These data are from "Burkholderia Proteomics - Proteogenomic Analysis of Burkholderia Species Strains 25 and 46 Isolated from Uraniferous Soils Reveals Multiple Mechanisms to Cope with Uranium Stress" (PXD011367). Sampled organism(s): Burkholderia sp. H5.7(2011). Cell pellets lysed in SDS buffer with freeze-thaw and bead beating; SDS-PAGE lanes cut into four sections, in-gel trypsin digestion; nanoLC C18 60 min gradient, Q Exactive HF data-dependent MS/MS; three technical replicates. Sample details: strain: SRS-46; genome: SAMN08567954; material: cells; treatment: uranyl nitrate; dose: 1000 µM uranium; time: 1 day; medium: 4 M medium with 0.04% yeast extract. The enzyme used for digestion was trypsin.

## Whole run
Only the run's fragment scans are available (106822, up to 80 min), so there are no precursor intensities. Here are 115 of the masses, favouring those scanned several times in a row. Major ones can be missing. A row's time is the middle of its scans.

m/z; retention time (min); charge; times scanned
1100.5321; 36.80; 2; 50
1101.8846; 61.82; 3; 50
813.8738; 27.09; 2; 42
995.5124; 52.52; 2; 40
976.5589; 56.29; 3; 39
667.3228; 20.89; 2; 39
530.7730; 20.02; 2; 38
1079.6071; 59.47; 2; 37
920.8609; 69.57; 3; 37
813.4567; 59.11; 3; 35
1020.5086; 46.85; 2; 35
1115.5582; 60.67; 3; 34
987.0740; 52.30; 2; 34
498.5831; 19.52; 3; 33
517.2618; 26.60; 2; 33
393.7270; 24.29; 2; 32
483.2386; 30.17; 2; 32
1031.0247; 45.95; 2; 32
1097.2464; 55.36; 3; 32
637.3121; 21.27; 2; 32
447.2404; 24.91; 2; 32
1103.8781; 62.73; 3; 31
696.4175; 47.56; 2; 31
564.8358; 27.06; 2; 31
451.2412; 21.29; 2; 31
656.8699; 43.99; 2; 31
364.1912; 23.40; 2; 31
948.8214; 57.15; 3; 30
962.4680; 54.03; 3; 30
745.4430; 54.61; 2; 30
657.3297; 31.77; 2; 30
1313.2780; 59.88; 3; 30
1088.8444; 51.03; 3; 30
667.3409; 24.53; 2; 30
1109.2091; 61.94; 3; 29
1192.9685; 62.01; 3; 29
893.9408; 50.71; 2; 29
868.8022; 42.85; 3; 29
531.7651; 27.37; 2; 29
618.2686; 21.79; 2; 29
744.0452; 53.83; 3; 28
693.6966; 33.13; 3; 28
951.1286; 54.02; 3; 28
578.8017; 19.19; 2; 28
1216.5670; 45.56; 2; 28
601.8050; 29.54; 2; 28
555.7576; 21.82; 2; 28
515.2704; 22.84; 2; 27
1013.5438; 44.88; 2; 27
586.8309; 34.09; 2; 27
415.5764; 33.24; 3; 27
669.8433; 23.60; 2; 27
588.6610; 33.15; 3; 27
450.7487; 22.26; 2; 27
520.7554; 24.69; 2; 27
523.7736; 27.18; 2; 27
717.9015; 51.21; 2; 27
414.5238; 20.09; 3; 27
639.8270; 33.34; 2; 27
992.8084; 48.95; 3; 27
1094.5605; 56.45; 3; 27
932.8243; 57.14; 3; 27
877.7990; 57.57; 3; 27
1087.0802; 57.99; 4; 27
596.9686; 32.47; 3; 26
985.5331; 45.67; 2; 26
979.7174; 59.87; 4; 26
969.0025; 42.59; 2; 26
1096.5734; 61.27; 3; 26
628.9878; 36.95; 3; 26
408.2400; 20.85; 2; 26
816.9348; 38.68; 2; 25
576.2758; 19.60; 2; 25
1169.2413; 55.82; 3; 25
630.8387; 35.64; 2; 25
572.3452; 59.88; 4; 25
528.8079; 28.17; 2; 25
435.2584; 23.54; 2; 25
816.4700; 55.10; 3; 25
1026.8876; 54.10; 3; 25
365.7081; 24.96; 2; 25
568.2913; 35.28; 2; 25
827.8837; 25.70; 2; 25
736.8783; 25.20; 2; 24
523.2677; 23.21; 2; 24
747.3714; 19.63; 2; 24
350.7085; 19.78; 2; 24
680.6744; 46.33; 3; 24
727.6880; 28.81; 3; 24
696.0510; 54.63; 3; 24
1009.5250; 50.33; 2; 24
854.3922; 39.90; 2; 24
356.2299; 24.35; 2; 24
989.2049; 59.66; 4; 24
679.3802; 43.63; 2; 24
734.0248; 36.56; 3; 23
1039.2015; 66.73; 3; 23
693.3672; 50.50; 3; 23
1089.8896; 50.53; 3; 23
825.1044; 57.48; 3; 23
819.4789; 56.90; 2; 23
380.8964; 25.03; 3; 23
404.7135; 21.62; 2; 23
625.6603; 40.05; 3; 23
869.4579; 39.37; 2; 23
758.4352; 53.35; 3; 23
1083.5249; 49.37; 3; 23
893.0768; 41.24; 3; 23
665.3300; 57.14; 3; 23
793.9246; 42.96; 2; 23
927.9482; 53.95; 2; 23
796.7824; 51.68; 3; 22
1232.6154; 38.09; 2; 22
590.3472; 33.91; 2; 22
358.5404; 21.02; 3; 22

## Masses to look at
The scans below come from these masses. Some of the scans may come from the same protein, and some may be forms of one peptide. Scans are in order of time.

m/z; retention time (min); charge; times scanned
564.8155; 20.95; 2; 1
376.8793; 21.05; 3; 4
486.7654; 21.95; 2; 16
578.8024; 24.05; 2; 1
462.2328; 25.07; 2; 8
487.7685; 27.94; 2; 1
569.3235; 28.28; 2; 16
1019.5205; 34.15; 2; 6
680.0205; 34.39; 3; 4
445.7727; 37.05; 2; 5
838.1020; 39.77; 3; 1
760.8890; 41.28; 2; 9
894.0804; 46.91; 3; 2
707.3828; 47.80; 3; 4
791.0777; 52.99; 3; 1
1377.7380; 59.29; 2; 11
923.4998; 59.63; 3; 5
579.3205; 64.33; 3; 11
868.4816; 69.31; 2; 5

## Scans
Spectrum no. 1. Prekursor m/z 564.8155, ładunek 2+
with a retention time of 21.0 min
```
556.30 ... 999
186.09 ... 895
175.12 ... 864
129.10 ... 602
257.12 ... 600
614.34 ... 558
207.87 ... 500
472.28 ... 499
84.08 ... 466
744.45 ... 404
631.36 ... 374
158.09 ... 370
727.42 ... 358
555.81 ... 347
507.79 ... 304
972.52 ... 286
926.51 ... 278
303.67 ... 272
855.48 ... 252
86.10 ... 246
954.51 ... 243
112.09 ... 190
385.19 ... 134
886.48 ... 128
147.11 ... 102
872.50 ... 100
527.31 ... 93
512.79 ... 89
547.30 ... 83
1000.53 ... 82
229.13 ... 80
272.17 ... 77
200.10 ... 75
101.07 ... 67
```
Putative peptide: NAAQLSAAARR - 99%
From: Uncharacterized protein (WT26_13335, A0A1B4PSN1, Burkholderia cepacia)
Annotated peaks: y(1) = 175.12; y(6) = 631.36; y(7) = 744.45; y(8) = 872.50; y(9)++ = 472.28; y(10)++ = 507.79; b(2) = 186.09; b(3) = 257.12; b(4) = 385.19; b(10) = 954.51; y(5)-NH3 = 527.31; y(6)-NH3 = 614.34; y(7)-NH3 = 727.42; y(8)-NH3 = 855.48; y(9)-NH3 = 926.51; a(2) = 158.09; a(3) = 229.13; precursor-H2O++ = 555.81; precursor-NH3++ = 556.30; internal AQ = 200.10; imm. L/I = 86.10; imm. Q = 101.07; imm. R-NH3 = 112.09

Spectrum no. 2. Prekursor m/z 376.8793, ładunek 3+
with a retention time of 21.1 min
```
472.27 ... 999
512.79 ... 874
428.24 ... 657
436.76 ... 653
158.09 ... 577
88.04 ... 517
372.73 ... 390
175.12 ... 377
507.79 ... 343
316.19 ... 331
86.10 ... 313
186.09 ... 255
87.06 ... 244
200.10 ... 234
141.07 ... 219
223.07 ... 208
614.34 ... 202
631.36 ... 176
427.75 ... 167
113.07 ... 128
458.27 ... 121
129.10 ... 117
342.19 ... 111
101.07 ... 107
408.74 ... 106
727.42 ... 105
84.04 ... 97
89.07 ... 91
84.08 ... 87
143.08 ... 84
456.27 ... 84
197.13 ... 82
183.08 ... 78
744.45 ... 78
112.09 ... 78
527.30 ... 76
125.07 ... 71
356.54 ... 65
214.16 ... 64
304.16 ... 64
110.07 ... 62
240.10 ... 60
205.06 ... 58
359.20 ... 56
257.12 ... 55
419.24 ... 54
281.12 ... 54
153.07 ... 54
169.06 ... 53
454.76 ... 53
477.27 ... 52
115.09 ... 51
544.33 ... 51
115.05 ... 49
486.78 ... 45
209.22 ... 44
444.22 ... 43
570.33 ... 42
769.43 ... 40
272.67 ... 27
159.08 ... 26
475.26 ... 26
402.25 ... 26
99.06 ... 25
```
Same neutral mass as scan 1, in a different charge state and at about the same time. Recurring here: scan 1's b(2), b(3), y(1), y(6), y(7), y(9)++ and y(10)++.
Putative peptide: NAAQLSAAARR - 99%
From: Uncharacterized protein (WT26_13335, A0A1B4PSN1, Burkholderia cepacia)
Annotated peaks: y(1) = 175.12; y(3) = 402.25; y(5) = 544.33; y(5)++ = 272.67; y(6) = 631.36; y(6)++ = 316.19; y(7) = 744.45; y(7)++ = 372.73; y(8)++ = 436.76; y(9)++ = 472.27; y(10)++ = 507.79; b(2) = 186.09; b(3) = 257.12; y(4)-NH3 = 456.27; y(5)-NH3 = 527.30; y(6)-NH3 = 614.34; y(7)-NH3 = 727.42; y(8)-H2O++ = 427.75; y(8)-NH3++ = 428.24; b(2)-NH3 = 169.06; b(3)-NH3 = 240.10; a(1) = 87.06; a(2) = 158.09; internal AA-CO = 115.09; internal SA-H2O = 141.07; internal AA = 143.08; internal SA = 159.08; internal AQ = 200.10; imm. Q-NH3 = 84.04; imm. L/I = 86.10; imm. Q = 101.07; imm. R-NH3 = 112.09

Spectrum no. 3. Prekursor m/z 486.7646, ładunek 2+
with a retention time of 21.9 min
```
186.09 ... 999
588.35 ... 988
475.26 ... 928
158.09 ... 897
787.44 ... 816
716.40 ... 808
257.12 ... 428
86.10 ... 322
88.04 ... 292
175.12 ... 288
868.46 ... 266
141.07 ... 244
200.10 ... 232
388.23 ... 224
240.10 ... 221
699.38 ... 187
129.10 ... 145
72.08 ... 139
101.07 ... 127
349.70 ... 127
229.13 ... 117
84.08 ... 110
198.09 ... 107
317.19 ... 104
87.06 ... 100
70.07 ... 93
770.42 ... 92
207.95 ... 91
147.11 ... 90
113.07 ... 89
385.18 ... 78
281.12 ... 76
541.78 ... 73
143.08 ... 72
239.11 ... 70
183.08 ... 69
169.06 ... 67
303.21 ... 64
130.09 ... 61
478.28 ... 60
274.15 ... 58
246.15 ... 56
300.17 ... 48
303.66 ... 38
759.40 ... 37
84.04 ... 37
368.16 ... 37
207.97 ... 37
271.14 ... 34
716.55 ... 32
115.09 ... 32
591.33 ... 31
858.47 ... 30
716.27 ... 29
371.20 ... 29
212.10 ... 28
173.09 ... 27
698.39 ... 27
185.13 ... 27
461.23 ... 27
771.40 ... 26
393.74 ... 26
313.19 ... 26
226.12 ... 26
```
Compared with scan 2, the neutral mass is about 156.10 Da lighter. The peaks in common include that scan's b(2), b(3) and y(1). Shifted by that mass: scan 2's y(3) to 246.15 (y(2) here), y(5) to 388.23 (y(4) here), y(6) to 475.26 (y(5) here), y(7) to 588.35 (y(6) here).
Putative peptide: NAAQLSAAAR - 99%
From: Uncharacterized protein (WT26_13335, A0A1B4PSN1, Burkholderia cepacia)
Annotated peaks: y(1) = 175.12; y(2) = 246.15; y(3) = 317.19; y(4) = 388.23; y(5) = 475.26; y(6) = 588.35; y(7) = 716.40; y(8) = 787.44; y(9) = 858.47; b(2) = 186.09; b(3) = 257.12; b(4) = 385.18; y(3)-NH3 = 300.17; y(4)-NH3 = 371.20; y(7)-H2O = 698.39; y(7)-NH3 = 699.38; y(7)-H2O++ = 349.70; y(8)-NH3 = 770.42; b(2)-NH3 = 169.06; b(3)-H2O = 239.11; b(3)-NH3 = 240.10; b(4)-NH3 = 368.16; a(1) = 87.06; a(2) = 158.09; a(3) = 229.13; internal AA-CO = 115.09; internal AA = 143.08; internal AQ = 200.10; internal AAQ = 271.14; internal AQL = 313.19; imm. Q-NH3 = 84.04; imm. L/I = 86.10; imm. Q = 101.07

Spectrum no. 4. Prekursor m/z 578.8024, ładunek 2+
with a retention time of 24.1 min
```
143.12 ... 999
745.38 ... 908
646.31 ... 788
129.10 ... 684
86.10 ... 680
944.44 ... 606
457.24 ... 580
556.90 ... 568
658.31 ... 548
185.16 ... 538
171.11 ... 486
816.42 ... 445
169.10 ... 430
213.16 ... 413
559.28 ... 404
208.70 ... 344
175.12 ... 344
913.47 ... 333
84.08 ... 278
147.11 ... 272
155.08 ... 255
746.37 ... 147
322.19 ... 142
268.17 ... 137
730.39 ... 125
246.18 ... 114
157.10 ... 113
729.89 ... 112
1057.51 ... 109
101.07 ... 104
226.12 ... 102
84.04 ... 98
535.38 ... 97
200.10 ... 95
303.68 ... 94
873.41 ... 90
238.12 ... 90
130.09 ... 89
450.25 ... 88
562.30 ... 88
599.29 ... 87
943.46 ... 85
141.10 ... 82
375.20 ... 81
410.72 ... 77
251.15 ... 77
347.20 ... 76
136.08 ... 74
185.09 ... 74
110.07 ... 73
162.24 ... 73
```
Putative peptide: VLAQSPADAER - 99%
From: 3-deoxy-D-manno-octulosonic acid transferase (WS90_23115, A0A103ZCD1, Burkholderia cepacia)
Annotated peaks: y(1) = 175.12; y(3) = 375.20; y(6) = 658.31; y(8) = 873.41; y(9) = 944.44; y(10) = 1057.51; b(2) = 213.16; a(2) = 185.16; imm. E-H2O = 84.04; imm. L/I = 86.10; imm. Q = 101.07

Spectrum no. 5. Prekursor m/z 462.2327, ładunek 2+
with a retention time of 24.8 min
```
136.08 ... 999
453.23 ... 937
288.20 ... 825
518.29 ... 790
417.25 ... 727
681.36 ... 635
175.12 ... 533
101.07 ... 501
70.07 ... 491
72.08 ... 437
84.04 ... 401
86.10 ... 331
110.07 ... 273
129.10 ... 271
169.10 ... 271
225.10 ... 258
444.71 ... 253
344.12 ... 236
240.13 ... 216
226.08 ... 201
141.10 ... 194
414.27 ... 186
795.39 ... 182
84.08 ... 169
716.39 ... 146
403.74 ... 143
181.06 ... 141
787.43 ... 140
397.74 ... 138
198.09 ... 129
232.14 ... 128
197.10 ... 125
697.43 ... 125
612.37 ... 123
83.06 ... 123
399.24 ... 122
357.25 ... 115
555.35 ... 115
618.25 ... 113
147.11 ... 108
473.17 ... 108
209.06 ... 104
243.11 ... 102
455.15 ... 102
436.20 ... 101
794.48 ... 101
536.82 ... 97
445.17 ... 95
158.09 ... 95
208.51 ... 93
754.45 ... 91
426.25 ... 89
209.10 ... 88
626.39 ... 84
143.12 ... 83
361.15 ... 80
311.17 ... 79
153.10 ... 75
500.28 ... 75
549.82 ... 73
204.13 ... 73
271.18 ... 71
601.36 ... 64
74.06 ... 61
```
Putative peptide: QNYTELR - 99%
From: Large ribosomal subunit protein bL21 (rplU, A0A102HCV3, Burkholderia ubonensis)
Annotated peaks: y(1) = 175.12; y(2) = 288.20; y(3) = 417.25; y(4) = 518.29; y(5) = 681.36; b(2) = 243.11; y(1)-NH3 = 158.09; y(2)-NH3 = 271.18; y(3)-H2O = 399.24; y(4)-H2O = 500.28; b(2)-H2O = 225.10; b(2)-NH3 = 226.08; b(5)-H2O = 618.25; a(1) = 101.07; precursor-H2O++ = 453.23; imm. T = 74.06; imm. E-H2O = 84.04; imm. L/I = 86.10; imm. Y = 136.08

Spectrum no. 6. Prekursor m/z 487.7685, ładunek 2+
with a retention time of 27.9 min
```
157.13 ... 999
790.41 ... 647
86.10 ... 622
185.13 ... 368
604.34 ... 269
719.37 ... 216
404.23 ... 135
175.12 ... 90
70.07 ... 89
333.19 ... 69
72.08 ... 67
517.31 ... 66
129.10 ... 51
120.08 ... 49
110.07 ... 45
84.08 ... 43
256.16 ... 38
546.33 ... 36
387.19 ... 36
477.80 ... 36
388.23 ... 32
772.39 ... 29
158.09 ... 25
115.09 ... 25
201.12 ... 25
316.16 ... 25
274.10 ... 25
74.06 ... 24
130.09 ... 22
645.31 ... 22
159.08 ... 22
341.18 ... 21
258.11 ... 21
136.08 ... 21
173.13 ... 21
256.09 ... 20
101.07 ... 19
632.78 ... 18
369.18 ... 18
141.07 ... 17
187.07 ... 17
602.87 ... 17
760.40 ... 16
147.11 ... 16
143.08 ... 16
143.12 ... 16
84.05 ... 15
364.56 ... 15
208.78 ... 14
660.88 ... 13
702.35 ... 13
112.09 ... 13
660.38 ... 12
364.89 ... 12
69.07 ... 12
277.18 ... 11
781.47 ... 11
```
Putative peptide: AIADSLAGTR - 99%
From: GCN5 family acetyltransferase (WJ53_28195, A0AB73G6H0, Burkholderia ubonensis)
Annotated peaks: y(1) = 175.12; y(3) = 333.19; y(4) = 404.23; y(5) = 517.31; y(6) = 604.34; y(7) = 719.37; y(8) = 790.41; b(2) = 185.13; b(3) = 256.16; y(1)-NH3 = 158.09; y(3)-NH3 = 316.16; y(8)-H2O = 772.39; a(2) = 157.13; internal GT-H2O = 141.07; internal GT = 159.08; internal SL-CO = 173.13; internal AD = 187.07; internal SL = 201.12; internal ADS-H2O = 256.09; internal ADS = 274.10; imm. T = 74.06; imm. L/I = 86.10; imm. R-NH3 = 112.09

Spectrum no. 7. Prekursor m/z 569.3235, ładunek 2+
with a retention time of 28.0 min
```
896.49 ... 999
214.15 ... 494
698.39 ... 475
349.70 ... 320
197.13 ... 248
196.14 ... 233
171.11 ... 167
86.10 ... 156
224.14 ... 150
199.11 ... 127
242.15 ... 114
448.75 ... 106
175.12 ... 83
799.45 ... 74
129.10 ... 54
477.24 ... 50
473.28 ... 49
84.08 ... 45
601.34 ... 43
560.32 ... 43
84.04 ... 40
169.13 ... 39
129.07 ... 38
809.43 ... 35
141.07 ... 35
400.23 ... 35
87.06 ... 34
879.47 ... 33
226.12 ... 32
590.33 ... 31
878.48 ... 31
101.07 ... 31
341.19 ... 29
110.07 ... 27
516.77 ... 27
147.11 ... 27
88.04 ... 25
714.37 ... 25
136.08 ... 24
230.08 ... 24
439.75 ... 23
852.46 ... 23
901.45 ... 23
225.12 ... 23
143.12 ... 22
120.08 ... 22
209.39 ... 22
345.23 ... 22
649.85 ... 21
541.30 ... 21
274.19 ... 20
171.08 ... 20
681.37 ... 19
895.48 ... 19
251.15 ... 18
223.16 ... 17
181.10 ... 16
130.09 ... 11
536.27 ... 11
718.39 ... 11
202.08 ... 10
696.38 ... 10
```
Putative peptide: QLPTPQQAVR - 99%
From: Uncharacterized protein (WT26_13335, A0A1B4PSN1, Burkholderia cepacia)
Annotated peaks: y(1) = 175.12; y(2) = 274.19; y(3) = 345.23; y(4) = 473.28; y(5) = 601.34; y(6) = 698.39; y(6)++ = 349.70; y(7) = 799.45; y(7)++ = 400.23; y(8) = 896.49; y(8)++ = 448.75; b(2) = 242.15; y(6)-NH3 = 681.37; y(6)-NH3++ = 341.19; y(8)-H2O = 878.48; y(8)-NH3 = 879.47; y(8)-H2O++ = 439.75; b(2)-H2O = 224.14; b(2)-NH3 = 225.12; a(1) = 101.07; a(2) = 214.15; precursor-H2O++ = 560.32; internal AV-CO = 143.12; internal AV = 171.11; internal PT-H2O = 181.10; internal PT = 199.11; internal PQ = 226.12; imm. Q-NH3 = 84.04; imm. L/I = 86.10

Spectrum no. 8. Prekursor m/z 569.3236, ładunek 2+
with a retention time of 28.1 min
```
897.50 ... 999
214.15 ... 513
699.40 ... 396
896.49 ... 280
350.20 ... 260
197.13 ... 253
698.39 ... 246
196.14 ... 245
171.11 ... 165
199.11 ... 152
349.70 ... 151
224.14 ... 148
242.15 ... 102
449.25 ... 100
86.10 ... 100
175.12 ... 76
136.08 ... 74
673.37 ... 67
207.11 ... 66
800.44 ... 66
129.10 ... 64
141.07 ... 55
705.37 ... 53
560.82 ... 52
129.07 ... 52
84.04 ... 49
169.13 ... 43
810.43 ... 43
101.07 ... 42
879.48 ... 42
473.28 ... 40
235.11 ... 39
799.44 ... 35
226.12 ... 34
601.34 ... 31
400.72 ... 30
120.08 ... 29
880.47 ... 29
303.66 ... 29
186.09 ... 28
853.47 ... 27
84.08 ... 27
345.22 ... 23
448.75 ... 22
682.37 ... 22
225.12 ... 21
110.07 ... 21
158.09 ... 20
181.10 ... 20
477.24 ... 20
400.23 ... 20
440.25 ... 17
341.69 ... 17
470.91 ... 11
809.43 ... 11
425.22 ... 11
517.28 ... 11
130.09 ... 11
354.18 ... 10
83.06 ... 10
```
The same precursor as scan 7 and at about the same time. Recurring here: that scan's y(4), y(5), y(6), y(6)++, y(7), y(7)++, y(8) and y(8)++.
Putative peptide: QLPTPQQAVR - 99%
From: Uncharacterized protein (WT26_13335, A0A1B4PSN1, Burkholderia cepacia)
Annotated peaks: y(1) = 175.12; y(3) = 345.22; y(4) = 473.28; y(5) = 601.34; y(6) = 698.39; y(6)++ = 349.70; y(7) = 799.44; y(7)++ = 400.23; y(8) = 896.49; y(8)++ = 448.75; b(2) = 242.15; b(4) = 440.25; y(1)-NH3 = 158.09; b(2)-H2O = 224.14; b(2)-NH3 = 225.12; a(1) = 101.07; a(2) = 214.15; internal PQQ = 354.18; imm. Q-NH3 = 84.04; imm. L/I = 86.10

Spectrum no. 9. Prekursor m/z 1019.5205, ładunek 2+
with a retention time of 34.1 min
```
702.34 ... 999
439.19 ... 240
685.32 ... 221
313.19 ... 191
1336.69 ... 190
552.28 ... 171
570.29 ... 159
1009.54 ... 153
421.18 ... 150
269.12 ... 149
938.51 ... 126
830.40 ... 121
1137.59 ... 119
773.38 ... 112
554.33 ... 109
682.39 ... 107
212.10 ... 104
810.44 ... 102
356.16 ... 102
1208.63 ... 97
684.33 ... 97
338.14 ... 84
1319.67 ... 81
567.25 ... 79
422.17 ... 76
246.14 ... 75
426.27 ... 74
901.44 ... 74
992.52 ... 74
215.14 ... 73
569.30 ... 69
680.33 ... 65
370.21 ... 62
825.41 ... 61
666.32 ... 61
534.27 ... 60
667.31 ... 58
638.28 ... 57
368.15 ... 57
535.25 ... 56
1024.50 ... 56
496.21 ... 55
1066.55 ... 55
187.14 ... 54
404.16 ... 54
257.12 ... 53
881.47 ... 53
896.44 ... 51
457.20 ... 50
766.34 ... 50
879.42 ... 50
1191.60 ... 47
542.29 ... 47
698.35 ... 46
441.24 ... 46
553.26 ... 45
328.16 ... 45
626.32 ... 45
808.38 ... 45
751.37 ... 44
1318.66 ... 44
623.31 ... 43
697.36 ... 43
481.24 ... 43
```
Putative peptide: LAQLQQQQAGAAGAPNGSTLN - 99%
From: Protein-export protein SecB (secB, A0A117WV07, Burkholderia ubonensis)
Annotated peaks: y(2) = 246.14; y(7) = 702.34; y(8) = 773.38; y(9) = 830.40; y(10) = 901.44; b(3) = 313.19; b(4) = 426.27; b(5) = 554.33; b(6) = 682.39; b(7) = 810.44; b(8) = 938.51; b(9) = 1009.54; b(11) = 1137.59; b(12) = 1208.63; b(14) = 1336.69; y(7)-H2O = 684.33; y(7)-NH3 = 685.32; b(9)-NH3 = 992.52; b(14)-NH3 = 1319.67; internal TL-CO = 187.14; internal PN = 212.10; internal TL = 215.14; internal QQ = 257.12; internal PNG = 269.12; internal QQA = 328.16; internal PNGS = 356.16; internal QLQ = 370.21; internal AQLQ = 441.24; internal PNGST = 457.20; internal PNGSTL = 570.29

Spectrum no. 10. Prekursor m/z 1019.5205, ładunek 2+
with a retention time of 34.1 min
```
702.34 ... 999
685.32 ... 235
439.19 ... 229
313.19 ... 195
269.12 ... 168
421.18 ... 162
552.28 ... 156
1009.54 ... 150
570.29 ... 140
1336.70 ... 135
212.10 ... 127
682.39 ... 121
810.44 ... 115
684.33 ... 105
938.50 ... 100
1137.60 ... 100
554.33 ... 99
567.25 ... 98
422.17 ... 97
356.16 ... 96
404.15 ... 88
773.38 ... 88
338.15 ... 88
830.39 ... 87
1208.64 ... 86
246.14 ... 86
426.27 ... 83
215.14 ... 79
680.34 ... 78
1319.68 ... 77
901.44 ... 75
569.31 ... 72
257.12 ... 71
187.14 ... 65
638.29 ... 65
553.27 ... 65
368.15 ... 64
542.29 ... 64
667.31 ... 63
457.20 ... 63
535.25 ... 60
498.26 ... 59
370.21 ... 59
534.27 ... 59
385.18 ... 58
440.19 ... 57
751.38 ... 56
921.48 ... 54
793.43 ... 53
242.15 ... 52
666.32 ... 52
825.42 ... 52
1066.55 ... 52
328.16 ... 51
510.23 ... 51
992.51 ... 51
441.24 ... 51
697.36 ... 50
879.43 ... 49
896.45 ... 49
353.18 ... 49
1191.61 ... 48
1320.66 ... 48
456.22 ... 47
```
The same precursor as scan 9 and at about the same time. The peaks in common include scan 9's b(11), b(12), b(14), y(2), y(7), y(8), y(9) and y(10).
Putative peptide: LAQLQQQQAGAAGAPNGSTLN - 99%
From: Protein-export protein SecB (secB, A0A117WV07, Burkholderia ubonensis)
Annotated peaks: y(2) = 246.14; y(7) = 702.34; y(8) = 773.38; y(9) = 830.39; y(10) = 901.44; b(3) = 313.19; b(4) = 426.27; b(5) = 554.33; b(6) = 682.39; b(7) = 810.44; b(8) = 938.50; b(9) = 1009.54; b(10) = 1066.55; b(11) = 1137.60; b(12) = 1208.64; b(14) = 1336.70; y(7)-H2O = 684.33; y(7)-NH3 = 685.32; b(8)-NH3 = 921.48; b(9)-NH3 = 992.51; b(12)-NH3 = 1191.61; b(14)-NH3 = 1319.68; internal TL-CO = 187.14; internal PN = 212.10; internal TL = 215.14; internal QL = 242.15; internal QQ = 257.12; internal PNG = 269.12; internal QQA = 328.16; internal PNGS = 356.16; internal QLQ = 370.21; internal QQQ = 385.18; internal AQLQ = 441.24; internal QQQA = 456.22; internal PNGST = 457.20; internal QLQQ = 498.26; internal PNGSTL = 570.29

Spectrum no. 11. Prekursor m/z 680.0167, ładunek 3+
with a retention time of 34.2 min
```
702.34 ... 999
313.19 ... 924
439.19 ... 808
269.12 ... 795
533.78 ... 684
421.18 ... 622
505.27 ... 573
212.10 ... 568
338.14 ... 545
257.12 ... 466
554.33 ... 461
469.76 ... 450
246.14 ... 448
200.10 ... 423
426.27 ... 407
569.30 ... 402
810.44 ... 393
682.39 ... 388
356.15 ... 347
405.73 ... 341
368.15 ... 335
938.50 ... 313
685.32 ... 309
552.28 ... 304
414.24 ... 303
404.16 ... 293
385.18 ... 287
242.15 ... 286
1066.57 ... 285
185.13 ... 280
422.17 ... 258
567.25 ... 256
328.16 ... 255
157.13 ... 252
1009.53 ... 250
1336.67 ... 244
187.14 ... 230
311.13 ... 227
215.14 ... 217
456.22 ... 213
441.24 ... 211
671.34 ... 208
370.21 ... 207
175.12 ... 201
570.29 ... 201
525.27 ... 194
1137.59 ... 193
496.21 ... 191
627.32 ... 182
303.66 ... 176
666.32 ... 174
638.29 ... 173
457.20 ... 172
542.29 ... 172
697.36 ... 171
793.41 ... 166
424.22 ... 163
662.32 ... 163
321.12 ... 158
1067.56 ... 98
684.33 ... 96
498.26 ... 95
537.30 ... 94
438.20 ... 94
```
The same neutral mass as scan 9, at another charge and at about the same time. The peaks in common include scan 9's b(3), b(4), b(5), b(6), b(7), b(8), y(2) and y(7).
Putative peptide: LAQLQQQQAGAAGAPNGSTLN - 99%
From: Protein-export protein SecB (secB, A0A117WV07, Burkholderia ubonensis)
Annotated peaks: y(2) = 246.14; y(7) = 702.34; b(2) = 185.13; b(3) = 313.19; b(4) = 426.27; b(5) = 554.33; b(6) = 682.39; b(7) = 810.44; b(8) = 938.50; y(7)-H2O = 684.33; b(5)-NH3 = 537.30; b(7)-NH3 = 793.41; a(2) = 157.13; internal AGA = 200.10; internal QAG = 257.12; internal PNG = 269.12; internal QQA = 328.16; internal PNGS = 356.15; internal QLQ = 370.21; internal QQQ = 385.18; internal AQLQ = 441.24; internal QQQA = 456.22; internal PNGST = 457.20; internal QLQQ = 498.26

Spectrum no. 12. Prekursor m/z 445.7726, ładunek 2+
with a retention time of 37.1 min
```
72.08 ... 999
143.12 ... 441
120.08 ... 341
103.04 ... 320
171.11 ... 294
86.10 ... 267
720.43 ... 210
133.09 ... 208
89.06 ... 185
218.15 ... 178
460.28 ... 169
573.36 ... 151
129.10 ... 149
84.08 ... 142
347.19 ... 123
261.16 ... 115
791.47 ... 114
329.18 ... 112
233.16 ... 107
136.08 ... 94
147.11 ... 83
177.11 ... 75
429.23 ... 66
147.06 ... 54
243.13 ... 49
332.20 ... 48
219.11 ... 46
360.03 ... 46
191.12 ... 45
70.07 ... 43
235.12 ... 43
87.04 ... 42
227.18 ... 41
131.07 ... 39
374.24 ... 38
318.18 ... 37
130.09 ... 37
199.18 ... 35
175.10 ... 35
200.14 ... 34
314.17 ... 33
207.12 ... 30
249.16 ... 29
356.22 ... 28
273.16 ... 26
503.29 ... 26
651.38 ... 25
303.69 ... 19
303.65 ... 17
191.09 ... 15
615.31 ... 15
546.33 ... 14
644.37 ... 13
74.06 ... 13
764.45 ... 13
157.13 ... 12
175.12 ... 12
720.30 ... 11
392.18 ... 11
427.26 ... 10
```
Putative peptide: VAFLIEAK - 99%
From: Protein-export protein SecB (secB, A0A117WV07, Burkholderia ubonensis)
Annotated peaks: y(1) = 147.11; y(2) = 218.15; y(3) = 347.19; y(4) = 460.28; y(5) = 573.36; y(6) = 720.43; y(7) = 791.47; b(2) = 171.11; b(3) = 318.18; y(1)-H2O = 129.10; y(1)-NH3 = 130.09; y(2)-H2O = 200.14; y(3)-H2O = 329.18; a(2) = 143.12; internal AF-CO = 191.12; internal LI-CO = 199.18; internal AF = 219.11; internal LI = 227.18; internal FL-CO = 233.16; internal IE = 243.13; internal FL = 261.16; internal IEA = 314.17; internal AFL = 332.20; internal LIE = 356.22; internal FLI = 374.24; internal LIEA = 427.26; internal FLIE = 503.29; imm. V = 72.08; imm. K-NH3 = 84.08; imm. L/I = 86.10; imm. F = 120.08

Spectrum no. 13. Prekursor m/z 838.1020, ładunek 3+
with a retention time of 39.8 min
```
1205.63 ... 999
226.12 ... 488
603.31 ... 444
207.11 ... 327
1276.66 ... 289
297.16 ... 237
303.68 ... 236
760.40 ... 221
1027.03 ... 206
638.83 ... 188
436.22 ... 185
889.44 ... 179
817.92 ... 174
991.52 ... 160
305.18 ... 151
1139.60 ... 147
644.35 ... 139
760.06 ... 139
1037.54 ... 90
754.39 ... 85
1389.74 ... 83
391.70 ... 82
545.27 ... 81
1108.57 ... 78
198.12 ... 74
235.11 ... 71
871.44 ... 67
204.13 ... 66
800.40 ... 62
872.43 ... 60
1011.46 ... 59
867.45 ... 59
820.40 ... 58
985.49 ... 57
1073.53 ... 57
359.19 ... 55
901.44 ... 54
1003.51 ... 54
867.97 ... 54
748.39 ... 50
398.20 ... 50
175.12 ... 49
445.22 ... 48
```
Putative peptide: AYPQATFVSSAIAPAGGNKYNVTGK - 99%
From: YceI-like domain protein (DM43_2529, A0AA89CF05, Burkholderia cepacia)
Annotated peaks: y(2) = 204.13; y(3) = 305.18; y(10) = 1037.54; y(11) = 1108.57; y(12) = 1205.63; y(12)++ = 603.31; y(13) = 1276.66; y(13)++ = 638.83; y(14) = 1389.74; y(17)++ = 817.92; y(18)++ = 867.45; y(20)++ = 991.52; y(21)++ = 1027.03; y(23)++ = 1139.60; y(23)+++ = 760.06; b(2) = 235.11; a(2) = 207.11; internal PQ-CO = 198.12; internal PQ = 226.12; internal PQA = 297.16; internal PQAT = 398.20; internal PQATF = 545.27; y(23)+++ M+1 = 760.40

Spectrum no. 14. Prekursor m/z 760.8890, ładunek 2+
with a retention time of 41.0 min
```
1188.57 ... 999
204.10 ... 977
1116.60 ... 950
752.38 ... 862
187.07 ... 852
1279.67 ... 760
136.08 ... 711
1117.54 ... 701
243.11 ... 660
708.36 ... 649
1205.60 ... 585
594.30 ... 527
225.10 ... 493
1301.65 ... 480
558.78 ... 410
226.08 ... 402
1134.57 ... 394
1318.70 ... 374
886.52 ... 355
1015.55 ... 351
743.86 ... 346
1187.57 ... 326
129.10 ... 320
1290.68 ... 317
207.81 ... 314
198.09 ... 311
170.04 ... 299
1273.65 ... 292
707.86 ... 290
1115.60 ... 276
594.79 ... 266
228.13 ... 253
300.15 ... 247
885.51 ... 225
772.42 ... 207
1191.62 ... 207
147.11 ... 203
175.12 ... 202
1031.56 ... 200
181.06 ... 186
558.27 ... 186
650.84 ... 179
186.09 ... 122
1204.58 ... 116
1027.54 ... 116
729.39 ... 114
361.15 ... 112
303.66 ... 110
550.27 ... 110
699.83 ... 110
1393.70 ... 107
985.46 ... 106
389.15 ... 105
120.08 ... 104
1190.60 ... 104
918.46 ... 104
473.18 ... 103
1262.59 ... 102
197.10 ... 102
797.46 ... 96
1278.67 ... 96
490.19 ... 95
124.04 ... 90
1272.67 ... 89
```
Compared with scan 5, this peptide measures about 597.31 Da heavier. The peaks in common include that scan's b(2). Moved by the same mass: that scan's y(1) to 772.42 (y(7) here), y(2) to 885.51 (y(8) here), y(4) to 1115.60 (y(10) here), y(5) to 1278.67 (y(11) here).
Putative peptide: QNYTELRIDAINA - 99%
From: Large ribosomal subunit protein bL21 (rplU, A0A102HCV3, Burkholderia ubonensis)
Annotated peaks: y(2) = 204.10; y(7) = 772.42; y(8) = 885.51; y(10) = 1115.60; y(11) = 1278.67; b(2) = 243.11; b(10) = 1204.58; y(2)-H2O = 186.09; y(2)-NH3 = 187.07; y(3)-NH3 = 300.15; b(2)-H2O = 225.10; b(2)-NH3 = 226.08; b(3)-NH3 = 389.15; b(4)-NH3 = 490.19; b(9)-H2O++ = 558.27; b(9)-NH3++ = 558.78; b(10)-NH3 = 1187.57; b(12)-NH3++ = 707.86; precursor-NH3++ = 752.38; imm. Y = 136.08

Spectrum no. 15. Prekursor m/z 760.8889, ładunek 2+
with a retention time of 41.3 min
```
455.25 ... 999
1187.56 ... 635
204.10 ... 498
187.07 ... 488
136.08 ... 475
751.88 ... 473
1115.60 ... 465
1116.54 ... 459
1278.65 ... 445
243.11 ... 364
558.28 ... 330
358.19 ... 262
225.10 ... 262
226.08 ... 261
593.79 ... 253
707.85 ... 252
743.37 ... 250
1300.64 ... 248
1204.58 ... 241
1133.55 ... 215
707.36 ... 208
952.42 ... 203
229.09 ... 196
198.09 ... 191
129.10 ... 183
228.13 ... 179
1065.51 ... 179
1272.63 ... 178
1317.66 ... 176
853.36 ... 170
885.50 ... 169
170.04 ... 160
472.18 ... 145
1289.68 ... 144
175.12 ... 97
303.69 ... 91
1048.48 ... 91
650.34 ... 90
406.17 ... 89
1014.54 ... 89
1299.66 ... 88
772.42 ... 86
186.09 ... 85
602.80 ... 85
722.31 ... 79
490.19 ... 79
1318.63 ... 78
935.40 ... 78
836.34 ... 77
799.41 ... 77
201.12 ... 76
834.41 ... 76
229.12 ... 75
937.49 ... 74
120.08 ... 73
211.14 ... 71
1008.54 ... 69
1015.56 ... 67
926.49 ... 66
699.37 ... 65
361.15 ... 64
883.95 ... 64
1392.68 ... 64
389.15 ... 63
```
Same precursor as scan 14 and at about the same time. Recurring here: that scan's b(2), b(10), y(2), y(7), y(8), y(10) and y(11).
Putative peptide: QNYTELRIDAINA - 99%
From: Large ribosomal subunit protein bL21 (rplU, A0A102HCV3, Burkholderia ubonensis)
Annotated peaks: y(2) = 204.10; y(7) = 772.42; y(8) = 885.50; y(9) = 1014.54; y(10) = 1115.60; y(11) = 1278.65; y(12) = 1392.68; b(2) = 243.11; b(3) = 406.17; b(9) = 1133.55; b(10) = 1204.58; b(10)++ = 602.80; b(11) = 1317.66; y(2)-H2O = 186.09; y(2)-NH3 = 187.07; b(2)-H2O = 225.10; b(2)-NH3 = 226.08; b(3)-NH3 = 389.15; b(4)-NH3 = 490.19; b(9)-NH3 = 1116.54; b(9)-H2O++ = 558.28; b(10)-NH3 = 1187.56; b(10)-H2O++ = 593.79; b(11)-H2O = 1299.66; b(11)-NH3 = 1300.64; b(11)-H2O++ = 650.34; b(12)-H2O++ = 707.36; b(12)-NH3++ = 707.85; precursor-H2O++ = 751.88; internal ID-CO = 201.12; internal IN = 228.13; internal ID = 229.12; imm. Y = 136.08

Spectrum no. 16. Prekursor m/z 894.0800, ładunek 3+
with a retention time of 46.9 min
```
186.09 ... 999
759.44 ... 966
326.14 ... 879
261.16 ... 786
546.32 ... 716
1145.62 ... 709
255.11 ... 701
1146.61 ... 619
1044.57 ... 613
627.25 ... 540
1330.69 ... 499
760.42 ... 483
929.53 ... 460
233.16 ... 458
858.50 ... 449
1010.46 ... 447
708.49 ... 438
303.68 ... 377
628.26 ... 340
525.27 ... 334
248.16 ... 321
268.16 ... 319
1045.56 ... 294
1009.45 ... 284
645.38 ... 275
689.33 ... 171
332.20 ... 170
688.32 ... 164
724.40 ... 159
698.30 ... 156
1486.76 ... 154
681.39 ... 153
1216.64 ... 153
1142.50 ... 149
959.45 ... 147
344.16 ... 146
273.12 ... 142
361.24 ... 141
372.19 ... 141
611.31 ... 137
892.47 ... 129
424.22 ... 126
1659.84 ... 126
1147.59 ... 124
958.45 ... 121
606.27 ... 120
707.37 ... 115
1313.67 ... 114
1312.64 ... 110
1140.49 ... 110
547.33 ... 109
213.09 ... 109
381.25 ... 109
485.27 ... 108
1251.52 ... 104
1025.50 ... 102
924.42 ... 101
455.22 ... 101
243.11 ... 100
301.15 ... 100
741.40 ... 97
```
Putative peptide: unknown

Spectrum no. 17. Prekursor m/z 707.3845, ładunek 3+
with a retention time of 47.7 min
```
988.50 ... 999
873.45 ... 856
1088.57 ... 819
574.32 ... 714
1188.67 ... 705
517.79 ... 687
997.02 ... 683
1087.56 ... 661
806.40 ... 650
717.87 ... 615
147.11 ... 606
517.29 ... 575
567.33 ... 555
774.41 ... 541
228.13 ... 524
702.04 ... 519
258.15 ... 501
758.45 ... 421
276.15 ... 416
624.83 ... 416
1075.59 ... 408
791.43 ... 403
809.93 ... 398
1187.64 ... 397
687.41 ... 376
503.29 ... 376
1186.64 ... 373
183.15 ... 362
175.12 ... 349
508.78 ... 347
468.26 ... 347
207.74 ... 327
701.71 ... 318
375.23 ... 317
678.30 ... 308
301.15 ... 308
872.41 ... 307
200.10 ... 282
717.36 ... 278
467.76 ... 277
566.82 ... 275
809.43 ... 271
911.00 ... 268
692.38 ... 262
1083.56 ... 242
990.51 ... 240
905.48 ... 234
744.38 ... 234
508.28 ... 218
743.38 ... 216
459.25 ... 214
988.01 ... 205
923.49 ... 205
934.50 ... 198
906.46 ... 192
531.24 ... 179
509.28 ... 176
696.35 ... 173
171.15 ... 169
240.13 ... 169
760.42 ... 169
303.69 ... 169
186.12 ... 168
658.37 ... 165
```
Putative peptide: none found

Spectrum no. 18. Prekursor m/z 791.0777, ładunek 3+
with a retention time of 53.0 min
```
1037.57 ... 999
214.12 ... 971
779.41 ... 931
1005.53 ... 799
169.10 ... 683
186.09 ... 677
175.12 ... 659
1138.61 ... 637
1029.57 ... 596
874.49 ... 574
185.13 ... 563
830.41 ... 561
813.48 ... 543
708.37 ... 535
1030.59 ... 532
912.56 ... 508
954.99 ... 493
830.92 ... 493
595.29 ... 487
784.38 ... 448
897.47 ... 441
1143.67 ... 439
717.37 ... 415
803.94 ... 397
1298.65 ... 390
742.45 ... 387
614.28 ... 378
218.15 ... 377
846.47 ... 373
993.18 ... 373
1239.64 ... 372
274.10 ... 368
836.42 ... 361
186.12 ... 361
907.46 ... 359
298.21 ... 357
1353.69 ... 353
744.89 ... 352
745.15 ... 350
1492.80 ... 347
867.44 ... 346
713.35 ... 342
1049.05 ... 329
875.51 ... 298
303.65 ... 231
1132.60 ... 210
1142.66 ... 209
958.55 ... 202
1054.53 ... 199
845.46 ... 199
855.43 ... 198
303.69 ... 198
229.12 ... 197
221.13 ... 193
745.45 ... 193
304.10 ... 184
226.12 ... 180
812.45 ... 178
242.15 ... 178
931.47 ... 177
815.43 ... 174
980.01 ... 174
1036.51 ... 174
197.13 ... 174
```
Putative peptide: (cam)-AGFPPIHLAEINFQALYEQR - 35%
From: Protein-export protein SecB (secB, A0A117WV07, Burkholderia ubonensis), if the peptide is right
Annotated peaks: y(1) = 175.12; y(4) = 595.29; y(5) = 708.37; y(6) = 779.41; y(7) = 907.46; y(8) = 1054.53; b(2) = 186.09; y(8)-H2O = 1036.51

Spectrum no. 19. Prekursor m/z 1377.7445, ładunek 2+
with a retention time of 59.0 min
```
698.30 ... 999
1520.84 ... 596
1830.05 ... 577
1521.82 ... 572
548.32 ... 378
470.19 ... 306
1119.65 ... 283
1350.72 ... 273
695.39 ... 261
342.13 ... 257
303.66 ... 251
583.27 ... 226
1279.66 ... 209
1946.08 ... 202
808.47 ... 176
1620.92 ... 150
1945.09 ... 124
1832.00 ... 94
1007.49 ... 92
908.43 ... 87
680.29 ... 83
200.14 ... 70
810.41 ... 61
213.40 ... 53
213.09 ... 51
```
Putative peptide: NIPDEQLDPLVGIAC(cam)PTILFPYLR - 90%
From: Protein-export protein SecB (secB, A0A117WV07, Burkholderia ubonensis)
Annotated peaks: y(4) = 548.32; y(5) = 695.39; y(6) = 808.47; y(9) = 1119.65; y(10) = 1279.66; y(11) = 1350.72; y(13) = 1520.84; y(16) = 1830.05; y(17) = 1945.09; b(7) = 810.41; b(6)-NH3 = 680.29; a(2) = 200.14; internal PD = 213.09; internal PDE = 342.13; internal PDEQ = 470.19; internal PDEQL = 583.27; internal PDEQLD = 698.30; y(17) M+1 = 1946.08

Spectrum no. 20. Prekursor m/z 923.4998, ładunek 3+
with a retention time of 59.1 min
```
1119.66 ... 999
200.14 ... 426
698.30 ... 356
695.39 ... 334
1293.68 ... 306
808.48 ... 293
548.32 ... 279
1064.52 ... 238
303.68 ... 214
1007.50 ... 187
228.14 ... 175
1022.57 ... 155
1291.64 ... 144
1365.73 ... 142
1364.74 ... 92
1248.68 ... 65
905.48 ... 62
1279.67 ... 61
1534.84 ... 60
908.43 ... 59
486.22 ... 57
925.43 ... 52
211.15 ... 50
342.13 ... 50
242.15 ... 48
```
Putative peptide: NIPDEQLDPLVGIAC(pam)PTILFPYLR - 40%
From: Protein-export protein SecB (secB, A0A117WV07, Burkholderia ubonensis), if the peptide is right
Annotated peaks: y(4) = 548.32; y(5) = 695.39; y(6) = 808.48; y(9) = 1119.66; y(10) = 1293.68; y(11) = 1364.74; y(13) = 1534.84; b(2) = 228.14; b(8) = 925.43; b(12) = 1291.64; a(2) = 200.14; internal IP = 211.15; internal QL = 242.15; internal PDE = 342.13; internal PDEQLD = 698.30

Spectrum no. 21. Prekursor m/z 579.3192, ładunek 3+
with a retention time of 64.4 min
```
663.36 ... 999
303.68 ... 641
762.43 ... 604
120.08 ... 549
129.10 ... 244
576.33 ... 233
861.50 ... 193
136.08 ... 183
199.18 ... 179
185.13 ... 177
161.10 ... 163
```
Putative peptide: LAESVFEVVVSGTVTAK - 90%
From: Protein-export protein SecB (secB, A0A117WV07, Burkholderia ubonensis)
Annotated peaks: y(6) = 576.33; y(7) = 663.36; y(8) = 762.43; y(9) = 861.50; b(2) = 185.13; y(1)-H2O = 129.10; imm. F = 120.08

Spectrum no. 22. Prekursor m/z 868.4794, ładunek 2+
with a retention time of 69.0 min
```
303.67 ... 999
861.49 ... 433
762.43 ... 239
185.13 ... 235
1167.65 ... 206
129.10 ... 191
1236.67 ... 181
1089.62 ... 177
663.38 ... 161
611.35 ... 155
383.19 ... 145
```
The same neutral mass as scan 21, at another charge, but 5 min later. Shared peaks include scan 21's b(2), y(7), y(8) and y(9).
Putative peptide: LAESVFEVVVSGTVTAK - 90%
From: Protein-export protein SecB (secB, A0A117WV07, Burkholderia ubonensis)
Annotated peaks: y(7) = 663.38; y(8) = 762.43; y(9) = 861.49; y(11) = 1089.62; y(12) = 1236.67; b(2) = 185.13; y(1)-H2O = 129.10; b(4)-H2O = 383.19

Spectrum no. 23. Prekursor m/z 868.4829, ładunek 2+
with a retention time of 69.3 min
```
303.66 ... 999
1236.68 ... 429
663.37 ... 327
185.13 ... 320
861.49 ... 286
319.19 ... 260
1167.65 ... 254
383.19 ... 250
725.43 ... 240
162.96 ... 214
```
The same precursor as scan 22 and at about the same time. The peaks in common include scan 22's b(2), y(7), y(9) and y(12).
Putative peptide: LAESVFEVVVSGTVTAK - 90%
From: Protein-export protein SecB (secB, A0A117WV07, Burkholderia ubonensis)
Annotated peaks: y(3) = 319.19; y(7) = 663.37; y(9) = 861.49; y(12) = 1236.68; b(2) = 185.13; b(4)-H2O = 383.19

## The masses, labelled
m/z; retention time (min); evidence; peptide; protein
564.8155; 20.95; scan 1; NAAQLSAAARR; Uncharacterized protein (A0A1B4PSN1)
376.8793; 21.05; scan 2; NAAQLSAAARR; Uncharacterized protein (A0A1B4PSN1)
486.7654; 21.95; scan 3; NAAQLSAAAR; Uncharacterized protein (A0A1B4PSN1)
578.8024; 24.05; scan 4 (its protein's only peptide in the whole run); VLAQSPADAER; 3-deoxy-D-manno-octulosonic acid transferase (A0A103ZCD1) (rests on one peptide)
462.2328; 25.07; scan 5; QNYTELR; rplU
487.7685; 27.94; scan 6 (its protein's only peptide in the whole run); AIADSLAGTR; GCN5 family acetyltransferase (A0AB73G6H0) (rests on one peptide)
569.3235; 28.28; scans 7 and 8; QLPTPQQAVR; Uncharacterized protein (A0A1B4PSN1)
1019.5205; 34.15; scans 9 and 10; LAQLQQQQAGAAGAPNGSTLN; secB
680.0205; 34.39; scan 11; LAQLQQQQAGAAGAPNGSTLN; secB
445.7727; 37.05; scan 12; VAFLIEAK; secB
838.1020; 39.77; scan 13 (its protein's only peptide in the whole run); AYPQATFVSSAIAPAGGNKYNVTGK; YceI-like domain protein (A0AA89CF05) (rests on one peptide)
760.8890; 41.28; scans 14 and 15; QNYTELRIDAINA; rplU
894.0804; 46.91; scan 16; not assigned; -
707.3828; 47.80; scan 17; not assigned; -
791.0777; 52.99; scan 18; (cam)-AGFPPIHLAEINFQALYEQR (only a guess); secB, if the peptide is right
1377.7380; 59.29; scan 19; NIPDEQLDPLVGIAC(cam)PTILFPYLR; secB
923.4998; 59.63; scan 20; NIPDEQLDPLVGIAC(pam)PTILFPYLR (only a guess); secB, if the peptide is right
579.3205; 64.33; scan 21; LAESVFEVVVSGTVTAK; secB
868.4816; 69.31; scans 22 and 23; LAESVFEVVVSGTVTAK; secB

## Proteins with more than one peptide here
- Scans 1, 2, 3, 7 and 8: 3 peptides of Uncharacterized protein (WT26_13335, A0A1B4PSN1, Burkholderia cepacia). These scans cover residues 250-260 and 299-308 of its 374 residues.
- Scans 5, 14 and 15: 2 peptides of Large ribosomal subunit protein bL21 (rplU, A0A102HCV3, Burkholderia ubonensis). These scans cover residues 91-103 of its 103 residues.
- Scans 9, 10, 11, 12, 19, 21, 22 and 23: 4 peptides of Protein-export protein SecB (secB, A0A117WV07, Burkholderia ubonensis). These scans cover residues 50-66, 71-78, 87-110 and 140-160 of its 160 residues. Scans 18 and 20 may belong here too.